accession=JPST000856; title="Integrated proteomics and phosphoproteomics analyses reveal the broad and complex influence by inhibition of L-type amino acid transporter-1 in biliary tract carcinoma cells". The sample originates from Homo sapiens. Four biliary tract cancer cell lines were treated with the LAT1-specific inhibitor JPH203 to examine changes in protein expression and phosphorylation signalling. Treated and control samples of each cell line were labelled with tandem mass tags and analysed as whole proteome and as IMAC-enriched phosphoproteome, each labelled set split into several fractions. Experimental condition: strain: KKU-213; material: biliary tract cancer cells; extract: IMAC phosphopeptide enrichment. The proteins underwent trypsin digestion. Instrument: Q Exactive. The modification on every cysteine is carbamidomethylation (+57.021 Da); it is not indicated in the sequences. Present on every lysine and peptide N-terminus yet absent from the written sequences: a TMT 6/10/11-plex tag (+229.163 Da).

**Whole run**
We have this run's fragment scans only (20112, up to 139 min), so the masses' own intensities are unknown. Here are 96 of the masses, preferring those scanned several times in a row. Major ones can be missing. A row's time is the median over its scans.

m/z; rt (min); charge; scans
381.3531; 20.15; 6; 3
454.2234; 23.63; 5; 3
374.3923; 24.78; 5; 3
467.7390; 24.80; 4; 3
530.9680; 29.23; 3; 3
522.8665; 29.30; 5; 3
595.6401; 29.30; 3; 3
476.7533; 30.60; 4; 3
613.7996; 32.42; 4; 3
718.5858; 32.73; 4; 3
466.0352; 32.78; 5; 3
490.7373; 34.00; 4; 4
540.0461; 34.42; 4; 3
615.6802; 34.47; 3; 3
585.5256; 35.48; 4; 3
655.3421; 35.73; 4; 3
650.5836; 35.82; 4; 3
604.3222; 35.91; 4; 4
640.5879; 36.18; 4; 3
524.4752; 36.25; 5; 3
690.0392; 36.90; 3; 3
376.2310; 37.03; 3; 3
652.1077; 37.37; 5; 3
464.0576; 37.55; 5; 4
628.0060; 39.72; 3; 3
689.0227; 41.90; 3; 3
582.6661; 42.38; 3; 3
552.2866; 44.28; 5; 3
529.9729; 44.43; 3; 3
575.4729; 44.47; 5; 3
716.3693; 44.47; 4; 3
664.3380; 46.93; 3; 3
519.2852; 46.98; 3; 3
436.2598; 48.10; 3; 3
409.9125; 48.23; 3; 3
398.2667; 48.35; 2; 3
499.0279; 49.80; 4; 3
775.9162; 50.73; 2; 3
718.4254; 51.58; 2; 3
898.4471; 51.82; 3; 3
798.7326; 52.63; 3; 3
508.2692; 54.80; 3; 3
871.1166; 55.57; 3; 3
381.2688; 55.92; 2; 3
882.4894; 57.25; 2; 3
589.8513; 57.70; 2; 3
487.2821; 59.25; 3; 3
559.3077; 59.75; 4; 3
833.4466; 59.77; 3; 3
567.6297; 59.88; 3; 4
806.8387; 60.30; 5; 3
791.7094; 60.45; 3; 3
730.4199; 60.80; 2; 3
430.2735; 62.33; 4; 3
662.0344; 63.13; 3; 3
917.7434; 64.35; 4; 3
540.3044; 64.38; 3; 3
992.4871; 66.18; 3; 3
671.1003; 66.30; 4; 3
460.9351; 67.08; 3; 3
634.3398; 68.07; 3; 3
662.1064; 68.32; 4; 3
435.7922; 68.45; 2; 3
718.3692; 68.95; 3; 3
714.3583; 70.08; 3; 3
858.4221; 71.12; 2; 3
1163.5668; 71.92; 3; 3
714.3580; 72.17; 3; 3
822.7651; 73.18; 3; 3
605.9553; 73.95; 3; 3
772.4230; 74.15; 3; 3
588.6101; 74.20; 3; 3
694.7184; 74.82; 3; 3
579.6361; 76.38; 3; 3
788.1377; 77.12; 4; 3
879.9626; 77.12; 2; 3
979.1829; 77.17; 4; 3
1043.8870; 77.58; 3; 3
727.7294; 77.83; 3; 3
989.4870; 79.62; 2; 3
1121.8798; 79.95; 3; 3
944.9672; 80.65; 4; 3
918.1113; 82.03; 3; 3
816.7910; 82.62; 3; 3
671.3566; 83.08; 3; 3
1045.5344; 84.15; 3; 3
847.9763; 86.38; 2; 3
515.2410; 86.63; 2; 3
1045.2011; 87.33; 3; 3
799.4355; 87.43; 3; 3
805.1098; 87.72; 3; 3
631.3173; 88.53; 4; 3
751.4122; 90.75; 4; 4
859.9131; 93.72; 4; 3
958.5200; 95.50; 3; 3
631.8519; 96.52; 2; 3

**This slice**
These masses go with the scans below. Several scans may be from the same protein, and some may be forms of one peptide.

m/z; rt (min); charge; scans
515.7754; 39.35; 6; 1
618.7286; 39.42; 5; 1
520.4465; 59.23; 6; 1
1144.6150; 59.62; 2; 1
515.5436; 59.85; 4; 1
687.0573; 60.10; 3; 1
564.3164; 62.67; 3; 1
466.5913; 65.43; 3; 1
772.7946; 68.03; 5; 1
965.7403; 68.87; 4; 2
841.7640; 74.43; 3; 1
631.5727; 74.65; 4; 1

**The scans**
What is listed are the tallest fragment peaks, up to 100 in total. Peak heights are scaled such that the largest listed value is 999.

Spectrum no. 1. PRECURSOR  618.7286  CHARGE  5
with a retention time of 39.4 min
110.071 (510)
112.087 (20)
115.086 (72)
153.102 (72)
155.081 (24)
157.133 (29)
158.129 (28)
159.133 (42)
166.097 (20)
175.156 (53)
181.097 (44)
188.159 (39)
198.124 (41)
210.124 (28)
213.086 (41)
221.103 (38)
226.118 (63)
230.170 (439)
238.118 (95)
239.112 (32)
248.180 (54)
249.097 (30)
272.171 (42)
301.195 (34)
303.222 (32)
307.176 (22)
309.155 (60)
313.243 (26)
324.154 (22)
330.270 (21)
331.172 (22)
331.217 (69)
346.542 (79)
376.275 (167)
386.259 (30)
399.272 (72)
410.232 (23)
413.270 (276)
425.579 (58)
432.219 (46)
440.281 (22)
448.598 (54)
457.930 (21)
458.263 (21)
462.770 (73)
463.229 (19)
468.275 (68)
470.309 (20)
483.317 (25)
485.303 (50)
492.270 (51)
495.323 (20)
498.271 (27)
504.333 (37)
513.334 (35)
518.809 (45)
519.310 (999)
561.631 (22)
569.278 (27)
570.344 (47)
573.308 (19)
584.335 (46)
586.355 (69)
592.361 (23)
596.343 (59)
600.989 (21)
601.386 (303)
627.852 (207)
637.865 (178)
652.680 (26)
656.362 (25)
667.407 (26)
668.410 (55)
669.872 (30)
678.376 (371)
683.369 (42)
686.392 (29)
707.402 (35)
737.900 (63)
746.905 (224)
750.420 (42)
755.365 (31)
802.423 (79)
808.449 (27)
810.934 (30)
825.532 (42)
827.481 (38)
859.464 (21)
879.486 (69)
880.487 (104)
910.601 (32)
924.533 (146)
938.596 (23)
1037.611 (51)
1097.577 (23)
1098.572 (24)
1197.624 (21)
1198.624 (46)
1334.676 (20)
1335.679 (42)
Assigned peaks: 376.275 y1; 504.333 y2; 601.386 y3; 301.195 y3^2; 827.481 y5; 924.533 y6; 462.770 y6^2; 584.335 y8^2; 627.852 y9^2; 678.376 y10^2; 746.905 y11^2; 498.271 y11^3; 810.934 y12^2; 859.464 y13^2; 573.308 y13^3; 331.217 b1; 468.275 b2; 825.532 b3; 413.270 b3^2; 1037.611 b5; 519.310 b5^2; 346.542 b5^3; 596.343 b7^2; 737.900 y11-H2O^2; 802.423 y12-NH3^2; 637.865 b8-H3PO4^2; 686.392 b9-H3PO4^2; 750.420 b10-H3PO4^2; 303.222 a1; 440.281 a2; 155.081 PG internal; 198.124 PQ-CO internal; 213.086 PD internal; 221.103 HT-H2O internal; 226.118 PQ internal; 239.112 HT internal; 324.154 PPE internal; 331.172 SSR internal; 432.219 TSSR internal; 495.323 HK internal; 570.344 KPD internal; 707.402 HKPD internal; 110.071 imm H; 112.087 imm R-NH3; 230.170 whole tag
Best hit: THKPDPGT(ph)PQHTSSRPPEPQK - firm, 99%

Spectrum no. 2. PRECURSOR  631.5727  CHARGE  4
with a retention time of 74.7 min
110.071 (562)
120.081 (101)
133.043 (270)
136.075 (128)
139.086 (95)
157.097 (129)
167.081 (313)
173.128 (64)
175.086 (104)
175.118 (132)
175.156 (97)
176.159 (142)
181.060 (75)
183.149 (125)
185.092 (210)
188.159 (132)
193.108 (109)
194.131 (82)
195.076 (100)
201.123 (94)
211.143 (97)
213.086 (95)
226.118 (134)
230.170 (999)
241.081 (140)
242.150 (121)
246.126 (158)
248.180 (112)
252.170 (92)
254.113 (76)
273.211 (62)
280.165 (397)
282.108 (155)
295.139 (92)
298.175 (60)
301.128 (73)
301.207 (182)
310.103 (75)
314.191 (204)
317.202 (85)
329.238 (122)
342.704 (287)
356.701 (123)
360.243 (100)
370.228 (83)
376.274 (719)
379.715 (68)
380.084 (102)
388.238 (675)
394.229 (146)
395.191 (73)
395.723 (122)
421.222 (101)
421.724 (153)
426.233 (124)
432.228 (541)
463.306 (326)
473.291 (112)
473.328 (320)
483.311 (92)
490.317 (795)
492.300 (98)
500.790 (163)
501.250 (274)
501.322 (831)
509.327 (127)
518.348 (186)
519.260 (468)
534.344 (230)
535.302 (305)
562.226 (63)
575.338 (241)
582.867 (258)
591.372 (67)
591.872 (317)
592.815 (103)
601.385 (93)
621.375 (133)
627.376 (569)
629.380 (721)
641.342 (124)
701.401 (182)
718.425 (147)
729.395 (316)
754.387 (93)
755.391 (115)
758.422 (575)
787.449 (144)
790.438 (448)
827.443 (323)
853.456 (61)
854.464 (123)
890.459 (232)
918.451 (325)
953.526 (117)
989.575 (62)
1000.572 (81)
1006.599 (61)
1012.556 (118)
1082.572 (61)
Assigned peaks: 376.274 y1; 490.317 y2; 627.376 y3; 314.191 y3^2; 790.438 y4; 395.723 y4^2; 1000.572 y6; 500.790 y6^2; 301.207 b1; 388.238 b2; 501.322 b3; 629.380 b4; 758.422 b5; 918.451 b6; 473.291 y2-NH3; 535.302 y7-H3PO4^2; 592.815 y8-H3PO4^2; 641.342 y9-H3PO4^2; 370.228 b2-H2O; 483.311 b3-H2O; 273.211 a1; 360.243 a2; 473.328 a3; 601.385 a4; 890.459 a6; 173.128 SI-CO internal; 183.149 LP-CO internal; 185.092 PD-CO internal; 201.123 SI internal; 211.143 LP internal; 213.086 PD internal; 242.150 IQ internal; 301.128 YH internal; 380.084 PDS(ph) internal; 110.071 imm H; 133.043 imm C(cam); 136.075 imm Y; 230.170 whole tag
Best hit: ASIQECILPDS(ph)PLYHNK - firm, 99%

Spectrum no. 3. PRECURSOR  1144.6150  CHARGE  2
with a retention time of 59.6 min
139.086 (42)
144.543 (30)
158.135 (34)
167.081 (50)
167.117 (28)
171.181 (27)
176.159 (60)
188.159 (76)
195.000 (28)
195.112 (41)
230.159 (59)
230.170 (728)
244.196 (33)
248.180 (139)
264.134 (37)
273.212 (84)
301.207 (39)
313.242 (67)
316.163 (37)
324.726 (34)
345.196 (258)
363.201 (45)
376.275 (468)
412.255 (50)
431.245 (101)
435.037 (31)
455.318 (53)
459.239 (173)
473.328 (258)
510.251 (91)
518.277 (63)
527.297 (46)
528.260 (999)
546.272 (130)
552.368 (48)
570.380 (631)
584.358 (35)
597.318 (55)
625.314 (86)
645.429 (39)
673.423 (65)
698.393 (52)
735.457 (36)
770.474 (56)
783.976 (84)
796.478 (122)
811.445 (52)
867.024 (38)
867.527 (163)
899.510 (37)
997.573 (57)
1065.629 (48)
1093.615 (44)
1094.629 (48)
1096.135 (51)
Assigned peaks: 376.275 y1; 473.328 y2; 570.380 y3; 796.478 y5; 345.196 b1; 459.239 b2; 455.318 y2-H2O; 552.368 y3-H2O; 528.260 b3-H3PO4; 625.314 b4-H3PO4; 431.245 a2; 167.117 PP-CO internal; 195.112 PP internal; 316.163 PAF internal; 363.201 PPPA internal; 584.358 KPE internal; 673.423 PAFK internal; 770.474 PPAFK internal; 867.527 PPPAFK internal; 230.170 whole tag
Best hit: DNS(ph)PPPAFKPEPPK - firm, 99%

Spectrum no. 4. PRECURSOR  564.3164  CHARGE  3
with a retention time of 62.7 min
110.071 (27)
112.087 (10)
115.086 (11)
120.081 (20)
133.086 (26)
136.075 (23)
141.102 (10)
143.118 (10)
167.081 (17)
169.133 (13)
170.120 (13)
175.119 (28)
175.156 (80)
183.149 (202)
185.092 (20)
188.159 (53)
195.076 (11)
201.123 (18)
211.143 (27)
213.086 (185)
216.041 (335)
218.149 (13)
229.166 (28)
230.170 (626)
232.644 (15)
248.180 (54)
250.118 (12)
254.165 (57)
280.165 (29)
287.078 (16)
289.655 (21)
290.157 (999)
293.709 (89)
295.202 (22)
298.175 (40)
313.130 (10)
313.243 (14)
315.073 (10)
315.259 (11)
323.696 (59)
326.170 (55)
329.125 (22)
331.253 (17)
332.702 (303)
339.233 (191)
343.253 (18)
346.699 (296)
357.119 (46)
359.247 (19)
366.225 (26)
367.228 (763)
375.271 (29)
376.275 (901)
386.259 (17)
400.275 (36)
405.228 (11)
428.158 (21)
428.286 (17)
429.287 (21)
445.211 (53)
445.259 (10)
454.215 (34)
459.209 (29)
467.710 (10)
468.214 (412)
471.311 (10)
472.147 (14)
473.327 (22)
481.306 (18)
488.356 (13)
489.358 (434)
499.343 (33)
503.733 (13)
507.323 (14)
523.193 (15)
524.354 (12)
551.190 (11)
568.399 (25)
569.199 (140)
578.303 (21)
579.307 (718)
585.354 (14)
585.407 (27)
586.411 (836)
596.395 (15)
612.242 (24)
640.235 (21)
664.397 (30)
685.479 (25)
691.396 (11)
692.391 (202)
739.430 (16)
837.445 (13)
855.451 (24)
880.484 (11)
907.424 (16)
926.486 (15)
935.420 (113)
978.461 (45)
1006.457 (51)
Assigned peaks: 376.275 y1; 489.358 y2; 586.411 y3; 293.709 y3^2; 685.479 y4; 367.228 b1; 232.644 b2^2; 579.307 b3; 290.157 b3^2; 692.391 b4; 346.699 b4^2; 935.420 b5; 468.214 b5^2; 1006.457 b6; 503.733 b6^2; 359.247 y1-NH3; 568.399 y3-H2O; 459.209 b5-H2O^2; 339.233 a1; 664.397 a4; 907.424 a5; 978.461 a6; 183.149 PI-CO internal; 185.092 PD-CO internal; 211.143 PI internal; 213.086 PD internal; 287.078 Y(ph)A-CO internal; 315.073 Y(ph)A internal; 326.170 PDI internal; 329.125 IY(ph)-CO internal; 357.119 IY(ph) internal; 428.158 IY(ph)A internal; 472.147 DIY(ph) internal; 569.199 PDIY(ph) internal; 640.235 PDIY(ph)A internal; 110.071 imm H; 136.075 imm Y; 216.041 imm Y(ph); 230.170 whole tag
Best hit: HPDIY(ph)AVPIK - firm, 99%

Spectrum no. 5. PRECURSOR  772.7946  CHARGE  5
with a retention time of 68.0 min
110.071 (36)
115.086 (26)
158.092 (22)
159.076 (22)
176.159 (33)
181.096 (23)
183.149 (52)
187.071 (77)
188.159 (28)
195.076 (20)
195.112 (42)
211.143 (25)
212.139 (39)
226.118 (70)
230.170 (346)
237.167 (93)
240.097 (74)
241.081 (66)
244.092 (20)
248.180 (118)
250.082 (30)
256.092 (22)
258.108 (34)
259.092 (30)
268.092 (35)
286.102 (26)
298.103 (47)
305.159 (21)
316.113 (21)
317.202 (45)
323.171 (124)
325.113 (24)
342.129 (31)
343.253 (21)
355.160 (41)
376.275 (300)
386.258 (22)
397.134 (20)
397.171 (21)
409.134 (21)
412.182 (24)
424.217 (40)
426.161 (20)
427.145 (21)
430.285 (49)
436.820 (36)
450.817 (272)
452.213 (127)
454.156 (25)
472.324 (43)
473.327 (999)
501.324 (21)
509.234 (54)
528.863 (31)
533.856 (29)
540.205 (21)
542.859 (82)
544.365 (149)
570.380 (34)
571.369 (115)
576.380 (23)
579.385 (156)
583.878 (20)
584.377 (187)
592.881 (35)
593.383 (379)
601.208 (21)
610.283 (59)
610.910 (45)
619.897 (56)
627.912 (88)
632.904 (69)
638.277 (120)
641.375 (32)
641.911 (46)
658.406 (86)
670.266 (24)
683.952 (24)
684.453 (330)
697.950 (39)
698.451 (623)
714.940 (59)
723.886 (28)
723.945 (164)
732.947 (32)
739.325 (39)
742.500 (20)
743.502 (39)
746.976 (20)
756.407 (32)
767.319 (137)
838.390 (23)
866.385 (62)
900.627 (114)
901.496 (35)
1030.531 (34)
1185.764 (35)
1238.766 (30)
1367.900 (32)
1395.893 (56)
Assigned peaks: 376.275 y1; 473.327 y2; 237.167 y2^2; 544.365 y3; 658.406 y4; 901.496 y6; 1030.531 y7; 317.202 b1; 430.285 b2; 900.627 b4; 450.817 b4^2; 542.859 b6^2; 1185.764 b7; 593.383 b7^2; 641.911 b8^2; 1395.893 b9; 698.451 b9^2; 746.976 b10^2; 641.375 y4-NH3; 756.407 y5-NH3; 533.856 b6-H2O^2; 584.377 b7-H2O^2; 632.904 b8-H2O^2; 1367.900 a9; 159.076 EG-CO internal; 183.149 PI-CO internal; 187.071 EG internal; 195.112 PP internal; 211.143 PI internal; 226.118 PQ internal; 240.097 QE-H2O internal; 241.081 EE-H2O internal; 244.092 QD internal; 258.108 QE internal; 259.092 EE internal; 298.103 EGE-H2O internal; 316.113 EGE internal; 323.171 PPQ internal; 355.160 PQE internal; 412.182 PQEG internal; 452.213 PPQE internal; 509.234 PPQEG internal; 638.277 PPQEGE internal; 670.266 PQEGEE internal; 230.170 whole tag
Best hit: SILKPSTPIPPQEGEEVGES(ph)SEEQDNAPK - tentative, 55%; or SILKPSTPIPPQEGEEVGESS(ph)EEQDNAPK - tentative, 45%
The doubt is over which residue is modified.

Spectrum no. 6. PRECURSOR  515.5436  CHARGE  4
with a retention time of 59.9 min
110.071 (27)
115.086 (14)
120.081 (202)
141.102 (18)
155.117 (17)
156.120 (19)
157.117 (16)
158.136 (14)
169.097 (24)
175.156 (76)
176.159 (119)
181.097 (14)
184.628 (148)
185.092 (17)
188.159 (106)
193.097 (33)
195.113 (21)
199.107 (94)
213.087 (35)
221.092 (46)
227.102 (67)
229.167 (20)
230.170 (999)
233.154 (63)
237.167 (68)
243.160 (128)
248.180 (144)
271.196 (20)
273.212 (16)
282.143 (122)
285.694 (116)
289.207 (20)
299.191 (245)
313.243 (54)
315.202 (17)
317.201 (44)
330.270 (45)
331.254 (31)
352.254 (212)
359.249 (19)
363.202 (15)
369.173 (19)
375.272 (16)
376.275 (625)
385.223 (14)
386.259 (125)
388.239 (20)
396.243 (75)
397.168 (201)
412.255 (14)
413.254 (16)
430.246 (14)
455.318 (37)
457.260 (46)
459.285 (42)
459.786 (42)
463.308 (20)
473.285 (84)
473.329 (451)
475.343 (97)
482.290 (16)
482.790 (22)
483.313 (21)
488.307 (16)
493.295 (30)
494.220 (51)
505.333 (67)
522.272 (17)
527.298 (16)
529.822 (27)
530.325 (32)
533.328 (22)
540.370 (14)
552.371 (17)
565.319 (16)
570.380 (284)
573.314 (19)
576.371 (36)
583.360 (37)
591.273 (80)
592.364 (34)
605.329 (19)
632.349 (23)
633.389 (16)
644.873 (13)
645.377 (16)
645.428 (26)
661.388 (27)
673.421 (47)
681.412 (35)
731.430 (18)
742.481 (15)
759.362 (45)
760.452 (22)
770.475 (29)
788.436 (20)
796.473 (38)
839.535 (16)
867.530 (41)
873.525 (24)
Against scan 3, this peptide measures about 229.07 Da lighter. Recurring here: scan 3's y1, y2, y3 and y5.
Assigned peaks: 376.275 y1; 473.329 y2; 237.167 y2^2; 570.380 y3; 285.694 y3^2; 796.473 y5; 397.168 b1; 494.220 b2; 591.273 b3; 759.362 b5; 632.349 b7^2; 359.249 y1-NH3; 455.318 y2-H2O; 552.371 y3-H2O; 681.412 y4-H2O; 396.243 b2-H3PO4; 493.295 b3-H3PO4; 661.388 b5-H3PO4; 583.360 b7-H3PO4^2; 369.173 a1; 363.202 PPPA internal; 576.371 AFK internal; 673.421 PAFK internal; 731.430 FKPE internal; 770.475 PPAFK internal; 867.530 PPPAFK internal; 120.081 imm F; 230.170 whole tag
Best hit: S(ph)PPPAFKPEPPK - firm, 99%

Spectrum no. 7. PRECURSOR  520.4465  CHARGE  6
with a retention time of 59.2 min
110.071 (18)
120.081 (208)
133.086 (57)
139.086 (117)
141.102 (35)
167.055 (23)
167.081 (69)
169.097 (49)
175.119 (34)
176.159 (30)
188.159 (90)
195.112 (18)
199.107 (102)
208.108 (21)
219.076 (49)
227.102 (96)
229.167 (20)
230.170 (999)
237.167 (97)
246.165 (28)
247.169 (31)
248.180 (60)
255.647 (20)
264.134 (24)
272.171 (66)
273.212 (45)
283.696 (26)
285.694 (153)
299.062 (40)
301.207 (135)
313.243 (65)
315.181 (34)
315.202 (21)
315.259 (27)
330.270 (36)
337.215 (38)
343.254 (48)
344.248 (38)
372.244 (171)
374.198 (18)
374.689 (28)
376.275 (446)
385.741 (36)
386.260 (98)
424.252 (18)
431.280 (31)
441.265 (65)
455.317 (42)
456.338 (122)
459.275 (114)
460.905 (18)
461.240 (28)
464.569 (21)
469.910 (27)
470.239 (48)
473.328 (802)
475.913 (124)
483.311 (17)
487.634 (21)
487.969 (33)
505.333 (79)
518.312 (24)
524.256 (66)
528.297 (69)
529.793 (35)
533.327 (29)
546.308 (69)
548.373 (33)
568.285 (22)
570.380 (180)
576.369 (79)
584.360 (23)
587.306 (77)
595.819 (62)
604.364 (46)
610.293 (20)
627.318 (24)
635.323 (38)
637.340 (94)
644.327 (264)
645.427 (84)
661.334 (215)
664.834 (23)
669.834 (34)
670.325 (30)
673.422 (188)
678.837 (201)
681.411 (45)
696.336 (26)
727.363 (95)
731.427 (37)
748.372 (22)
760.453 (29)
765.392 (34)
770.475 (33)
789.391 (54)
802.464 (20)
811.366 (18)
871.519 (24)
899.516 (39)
Assigned peaks: 376.275 y1; 473.328 y2; 237.167 y2^2; 570.380 y3; 285.694 y3^2; 301.207 b1; 372.244 b2; 459.275 b3; 546.308 b4; 661.334 b5; 789.391 b6; 529.793 b8^2; 587.306 b9^2; 644.327 b10^2; 455.317 y2-H2O; 681.411 y4-H2O; 441.265 b3-H2O; 528.297 b4-H2O; 635.323 b10-H2O^2; 678.837 b11-H3PO4^2; 727.363 b12-H3PO4^2; 273.212 a1; 344.248 a2; 431.280 a3; 518.312 a4; 141.102 PA-CO internal; 169.097 PA internal; 195.112 PP internal; 199.107 PE-CO internal; 227.102 PE internal; 505.333 FK internal; 576.369 AFK internal; 584.360 KPE internal; 673.422 PAFK internal; 731.427 FKPE internal; 770.475 PPAFK internal; 899.516 PAFKPE internal; 120.081 imm F; 230.170 whole tag
Best hit: AASSDQLRDNS(ph)PPPAFKPEPPK with an M+1 precursor - firm, 99%

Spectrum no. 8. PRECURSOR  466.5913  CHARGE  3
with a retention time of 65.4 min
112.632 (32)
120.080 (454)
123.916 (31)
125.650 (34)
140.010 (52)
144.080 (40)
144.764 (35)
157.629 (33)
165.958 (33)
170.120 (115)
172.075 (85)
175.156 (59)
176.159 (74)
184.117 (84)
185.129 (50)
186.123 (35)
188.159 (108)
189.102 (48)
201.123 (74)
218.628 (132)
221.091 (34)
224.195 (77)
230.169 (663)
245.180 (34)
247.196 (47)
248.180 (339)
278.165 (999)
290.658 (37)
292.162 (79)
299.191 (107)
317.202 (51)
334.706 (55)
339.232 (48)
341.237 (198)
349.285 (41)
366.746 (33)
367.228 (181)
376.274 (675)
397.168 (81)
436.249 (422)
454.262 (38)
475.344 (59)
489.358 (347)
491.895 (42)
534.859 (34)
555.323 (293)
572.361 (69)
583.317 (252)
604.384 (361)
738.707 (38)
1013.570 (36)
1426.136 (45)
Assigned peaks: 376.274 y1; 489.358 y2; 245.180 y2^2; 604.384 y3; 367.228 b1; 184.117 b1^2; 436.249 b2-H3PO4; 218.628 b2-H3PO4^2; 583.317 b3-H3PO4; 292.162 b3-H3PO4^2; 339.232 a1; 120.080 imm F; 230.169 whole tag
Best hit: HS(ph)FLDLK - fair, 70%; or HS(ph)FIDLK - speculative, 30%
These differ only by I and L, which have the same mass.

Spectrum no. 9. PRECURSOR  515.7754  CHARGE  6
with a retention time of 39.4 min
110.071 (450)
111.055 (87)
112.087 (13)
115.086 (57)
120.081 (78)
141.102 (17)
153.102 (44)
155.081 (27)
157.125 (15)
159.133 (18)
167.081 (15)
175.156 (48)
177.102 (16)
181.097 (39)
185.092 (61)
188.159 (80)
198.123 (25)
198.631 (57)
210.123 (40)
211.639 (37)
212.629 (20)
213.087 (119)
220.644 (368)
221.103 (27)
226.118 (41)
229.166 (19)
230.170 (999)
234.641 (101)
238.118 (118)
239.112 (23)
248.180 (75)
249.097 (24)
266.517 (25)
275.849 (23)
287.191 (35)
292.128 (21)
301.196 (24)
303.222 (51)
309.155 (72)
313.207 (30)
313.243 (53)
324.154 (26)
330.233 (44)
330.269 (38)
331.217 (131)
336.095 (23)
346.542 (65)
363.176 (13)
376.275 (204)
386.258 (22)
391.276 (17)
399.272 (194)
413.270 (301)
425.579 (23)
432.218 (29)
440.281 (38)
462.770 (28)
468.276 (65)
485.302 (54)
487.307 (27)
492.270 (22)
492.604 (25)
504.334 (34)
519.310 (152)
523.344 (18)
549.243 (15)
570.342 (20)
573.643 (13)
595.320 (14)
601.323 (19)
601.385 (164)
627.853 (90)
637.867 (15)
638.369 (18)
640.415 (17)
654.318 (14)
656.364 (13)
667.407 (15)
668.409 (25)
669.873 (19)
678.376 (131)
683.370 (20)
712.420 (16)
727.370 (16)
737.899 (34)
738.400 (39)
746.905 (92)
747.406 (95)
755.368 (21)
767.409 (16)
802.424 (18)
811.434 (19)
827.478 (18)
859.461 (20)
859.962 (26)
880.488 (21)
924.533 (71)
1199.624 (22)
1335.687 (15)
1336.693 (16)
The same neutral mass as scan 1, in a different charge state and at about the same time. Recurring here: that scan's y3^2, y5, y6, y6^2, y9^2, y10^2, y11^2 and y13^2.
Assigned peaks: 376.275 y1; 504.334 y2; 601.385 y3; 301.196 y3^2; 827.478 y5; 924.533 y6; 462.770 y6^2; 627.853 y9^2; 678.376 y10^2; 746.905 y11^2; 859.461 y13^2; 331.217 b1; 468.276 b2; 234.641 b2^2; 413.270 b3^2; 275.849 b3^3; 519.310 b5^2; 346.542 b5^3; 487.307 y2-NH3; 712.420 y4-H2O; 737.899 y11-H2O^2; 802.424 y12-NH3^2; 637.867 b8-H3PO4^2; 303.222 a1; 440.281 a2; 324.154 PPE internal; 336.095 PGT(ph) internal; 363.176 PQH internal; 432.218 TSSR internal; 570.342 KPD internal; 110.071 imm H; 112.087 imm R-NH3; 230.170 whole tag; 638.369 b8-H3PO4^2 M+1; 738.400 y11-H2O^2 M+1; 747.406 y11^2 M+1; 859.962 y13^2 M+1
Best hit: THKPDPGT(ph)PQHTSSRPPEPQK - firm, 99%

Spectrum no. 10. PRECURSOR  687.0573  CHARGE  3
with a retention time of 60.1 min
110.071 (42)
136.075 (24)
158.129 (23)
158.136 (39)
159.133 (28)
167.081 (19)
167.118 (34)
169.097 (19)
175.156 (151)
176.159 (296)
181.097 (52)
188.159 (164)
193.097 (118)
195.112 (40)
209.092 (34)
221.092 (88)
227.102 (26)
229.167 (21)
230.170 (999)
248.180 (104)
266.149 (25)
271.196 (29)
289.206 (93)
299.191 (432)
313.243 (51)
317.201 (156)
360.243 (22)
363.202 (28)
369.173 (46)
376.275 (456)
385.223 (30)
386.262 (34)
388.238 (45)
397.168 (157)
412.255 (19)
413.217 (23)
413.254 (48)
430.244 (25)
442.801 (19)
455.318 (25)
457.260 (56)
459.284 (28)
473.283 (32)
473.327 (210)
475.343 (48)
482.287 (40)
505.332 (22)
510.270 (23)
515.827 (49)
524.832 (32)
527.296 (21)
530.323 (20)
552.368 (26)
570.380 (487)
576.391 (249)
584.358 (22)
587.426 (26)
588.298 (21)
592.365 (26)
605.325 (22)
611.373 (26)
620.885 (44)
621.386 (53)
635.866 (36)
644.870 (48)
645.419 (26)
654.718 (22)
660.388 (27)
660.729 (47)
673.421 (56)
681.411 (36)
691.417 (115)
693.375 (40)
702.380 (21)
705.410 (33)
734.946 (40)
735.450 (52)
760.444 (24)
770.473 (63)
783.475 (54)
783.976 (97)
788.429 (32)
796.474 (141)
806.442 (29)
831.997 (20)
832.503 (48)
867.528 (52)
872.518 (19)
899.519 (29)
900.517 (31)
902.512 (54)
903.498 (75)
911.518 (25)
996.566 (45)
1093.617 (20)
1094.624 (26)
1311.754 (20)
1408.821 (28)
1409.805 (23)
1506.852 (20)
Same neutral mass as scan 6, at another charge and at about the same time. Recurring here: scan 6's b1, y1, y2, y3 and y5.
Assigned peaks: 376.275 y1; 473.327 y2; 570.380 y3; 796.474 y5; 734.946 y9^2; 783.475 y10^2; 831.997 y11^2; 397.168 b1; 455.318 y2-H2O; 552.368 y3-H2O; 681.411 y4-H2O; 369.173 a1; 266.149 PPA internal; 363.202 PPPA internal; 413.217 PPAF internal; 510.270 PPPAF internal; 584.358 KPE internal; 673.421 PAFK internal; 770.473 PPAFK internal; 867.528 PPPAFK internal; 899.519 PAFKPE internal; 230.170 whole tag; 735.450 y9^2 M+1; 783.976 y10^2 M+1; 900.517 PAFKPE internal M+1
Best hit: S(ph)PPPAFKPEPPK - firm, 99%

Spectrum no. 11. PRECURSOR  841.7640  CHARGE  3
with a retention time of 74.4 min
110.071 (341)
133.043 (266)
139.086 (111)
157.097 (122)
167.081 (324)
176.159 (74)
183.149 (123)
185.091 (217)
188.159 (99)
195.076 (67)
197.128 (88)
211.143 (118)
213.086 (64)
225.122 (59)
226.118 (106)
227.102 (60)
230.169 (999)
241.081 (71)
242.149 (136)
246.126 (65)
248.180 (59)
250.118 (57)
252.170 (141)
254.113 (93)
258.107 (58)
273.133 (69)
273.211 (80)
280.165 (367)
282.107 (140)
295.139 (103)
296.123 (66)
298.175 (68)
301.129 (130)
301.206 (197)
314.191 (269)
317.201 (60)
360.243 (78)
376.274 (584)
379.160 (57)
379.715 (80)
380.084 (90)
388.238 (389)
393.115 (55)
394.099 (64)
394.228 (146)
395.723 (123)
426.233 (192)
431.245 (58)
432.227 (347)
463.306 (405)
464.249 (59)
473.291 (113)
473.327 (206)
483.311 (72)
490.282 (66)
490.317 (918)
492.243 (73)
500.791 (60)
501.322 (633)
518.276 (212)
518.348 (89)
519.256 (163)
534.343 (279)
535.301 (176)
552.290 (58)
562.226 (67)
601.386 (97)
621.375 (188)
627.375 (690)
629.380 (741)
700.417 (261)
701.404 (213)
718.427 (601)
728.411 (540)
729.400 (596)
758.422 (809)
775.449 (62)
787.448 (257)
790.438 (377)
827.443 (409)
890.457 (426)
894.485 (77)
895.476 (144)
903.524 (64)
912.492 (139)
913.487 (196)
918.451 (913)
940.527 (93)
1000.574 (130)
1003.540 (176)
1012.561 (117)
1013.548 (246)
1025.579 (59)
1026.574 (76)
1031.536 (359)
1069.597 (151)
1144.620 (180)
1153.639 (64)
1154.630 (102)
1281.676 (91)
Same neutral mass as scan 2, at another charge and at about the same time. Shared peaks include that scan's y1, y2, y3, y3^2, y4, y4^2, y6 and y6^2.
Assigned peaks: 376.274 y1; 490.317 y2; 627.375 y3; 314.191 y3^2; 790.438 y4; 395.723 y4^2; 903.524 y5; 1000.574 y6; 500.791 y6^2; 301.206 b1; 388.238 b2; 501.322 b3; 629.380 b4; 758.422 b5; 918.451 b6; 1031.536 b7; 1144.620 b8; 473.291 y2-NH3; 1069.597 y7-H3PO4; 535.301 y7-H3PO4^2; 1281.676 y9-H3PO4; 483.311 b3-H2O; 273.211 a1; 360.243 a2; 473.327 a3; 601.386 a4; 890.457 a6; 1003.540 a7; 183.149 LP-CO internal; 185.091 PD-CO internal; 211.143 LP internal; 213.086 PD internal; 242.149 IQ internal; 258.107 QE internal; 273.133 YH-CO internal; 301.129 YH internal; 380.084 PDS(ph) internal; 110.071 imm H; 133.043 imm C(cam); 230.169 whole tag
Best hit: ASIQECILPDS(ph)PLYHNK - firm, 99%

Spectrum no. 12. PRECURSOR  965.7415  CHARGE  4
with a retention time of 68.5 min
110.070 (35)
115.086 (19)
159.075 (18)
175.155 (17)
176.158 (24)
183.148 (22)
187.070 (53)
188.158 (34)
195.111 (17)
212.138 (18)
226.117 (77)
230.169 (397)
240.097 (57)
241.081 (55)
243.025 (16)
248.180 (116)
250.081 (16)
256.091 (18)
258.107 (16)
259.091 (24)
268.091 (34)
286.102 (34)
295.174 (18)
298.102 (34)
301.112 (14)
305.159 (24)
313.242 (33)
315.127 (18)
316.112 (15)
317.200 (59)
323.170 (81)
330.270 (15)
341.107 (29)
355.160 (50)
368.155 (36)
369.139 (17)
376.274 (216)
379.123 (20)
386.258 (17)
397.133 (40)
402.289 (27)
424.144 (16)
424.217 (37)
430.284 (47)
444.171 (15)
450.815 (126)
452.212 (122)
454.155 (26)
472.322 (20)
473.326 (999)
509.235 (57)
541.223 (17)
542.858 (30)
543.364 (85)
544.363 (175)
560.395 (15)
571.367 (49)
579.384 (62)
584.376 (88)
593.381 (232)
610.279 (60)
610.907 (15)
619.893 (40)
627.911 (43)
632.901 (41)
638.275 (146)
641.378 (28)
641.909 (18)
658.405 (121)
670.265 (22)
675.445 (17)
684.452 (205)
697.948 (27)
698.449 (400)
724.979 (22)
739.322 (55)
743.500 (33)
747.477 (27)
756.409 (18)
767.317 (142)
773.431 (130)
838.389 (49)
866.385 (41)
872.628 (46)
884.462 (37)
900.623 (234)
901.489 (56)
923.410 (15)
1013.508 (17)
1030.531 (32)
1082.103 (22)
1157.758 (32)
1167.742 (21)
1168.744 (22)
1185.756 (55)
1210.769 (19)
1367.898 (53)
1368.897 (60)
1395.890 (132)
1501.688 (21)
Assigned peaks: 376.274 y1; 473.326 y2; 544.363 y3; 658.405 y4; 773.431 y5; 901.489 y6; 1030.531 y7; 317.200 b1; 430.284 b2; 543.364 b3; 900.623 b4; 450.815 b4^2; 542.858 b6^2; 1185.756 b7; 593.381 b7^2; 641.909 b8^2; 1395.890 b9; 698.449 b9^2; 641.378 y4-NH3; 756.409 y5-NH3; 884.462 y6-NH3; 1013.508 y7-NH3; 1501.688 y12-H3PO4; 1167.742 b7-H2O; 584.376 b7-H2O^2; 632.901 b8-H2O^2; 402.289 a2; 872.628 a4; 1157.758 a7; 1367.898 a9; 159.075 EG-CO internal; 187.070 EG internal; 195.111 PP internal; 226.117 PQ internal; 240.097 QE-H2O internal; 241.081 EE-H2O internal; 258.107 QE internal; 259.091 EE internal; 298.102 EGE-H2O internal; 301.112 DNA internal; 315.127 QEG internal; 316.112 EGE internal; 323.170 PPQ internal; 355.160 PQE internal; 444.171 QEGE internal; 452.212 PPQE internal; 509.235 PPQEG internal; 541.223 PQEGE internal; 638.275 PPQEGE internal; 670.265 PQEGEE internal; 230.169 whole tag; 1168.744 b7-H2O M+1; 1368.897 a9 M+1
Best hit: SILKPSTPIPPQEGEEVGES(ph)SEEQDNAPK - tentative, 60%; or SILKPSTPIPPQEGEEVGESS(ph)EEQDNAPK - tentative, 40%
The doubt is over which residue is modified.

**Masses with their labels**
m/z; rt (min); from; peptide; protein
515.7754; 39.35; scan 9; THKPDPGT(ph)PQHTSSRPPEPQK; TJP2
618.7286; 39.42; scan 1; THKPDPGT(ph)PQHTSSRPPEPQK; TJP2
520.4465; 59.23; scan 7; AASSDQLRDNS(ph)PPPAFKPEPPK with an M+1 precursor; TJP2
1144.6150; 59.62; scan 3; DNS(ph)PPPAFKPEPPK; TJP2
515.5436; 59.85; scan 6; S(ph)PPPAFKPEPPK; TJP2
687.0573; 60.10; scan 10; S(ph)PPPAFKPEPPK; TJP2
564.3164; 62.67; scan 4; HPDIY(ph)AVPIK; TJP2
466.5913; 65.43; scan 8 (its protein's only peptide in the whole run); HS(ph)FLDLK (I or L uncertain); ZFYVE26 (or a close relative) (rests on one peptide)
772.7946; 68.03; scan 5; SILKPSTPIPPQEGEEVGES(ph)SEEQDNAPK (site uncertain); TJP2
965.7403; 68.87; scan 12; SILKPSTPIPPQEGEEVGES(ph)SEEQDNAPK (site uncertain); TJP2
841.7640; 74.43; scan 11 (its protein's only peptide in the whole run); ASIQECILPDS(ph)PLYHNK; SMPD4 (rests on one peptide)
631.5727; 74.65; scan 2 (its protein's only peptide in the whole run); ASIQECILPDS(ph)PLYHNK; SMPD4 (rests on one peptide)

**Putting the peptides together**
- Scans 1, 3, 4, 5, 6, 7, 9, 10 and 12: 6 peptides of Tight junction protein 2 (TJP2, Q9UDY2). These scans cover residues 976-997, 1048-1076 and 1114-1144 of its 1190 residues.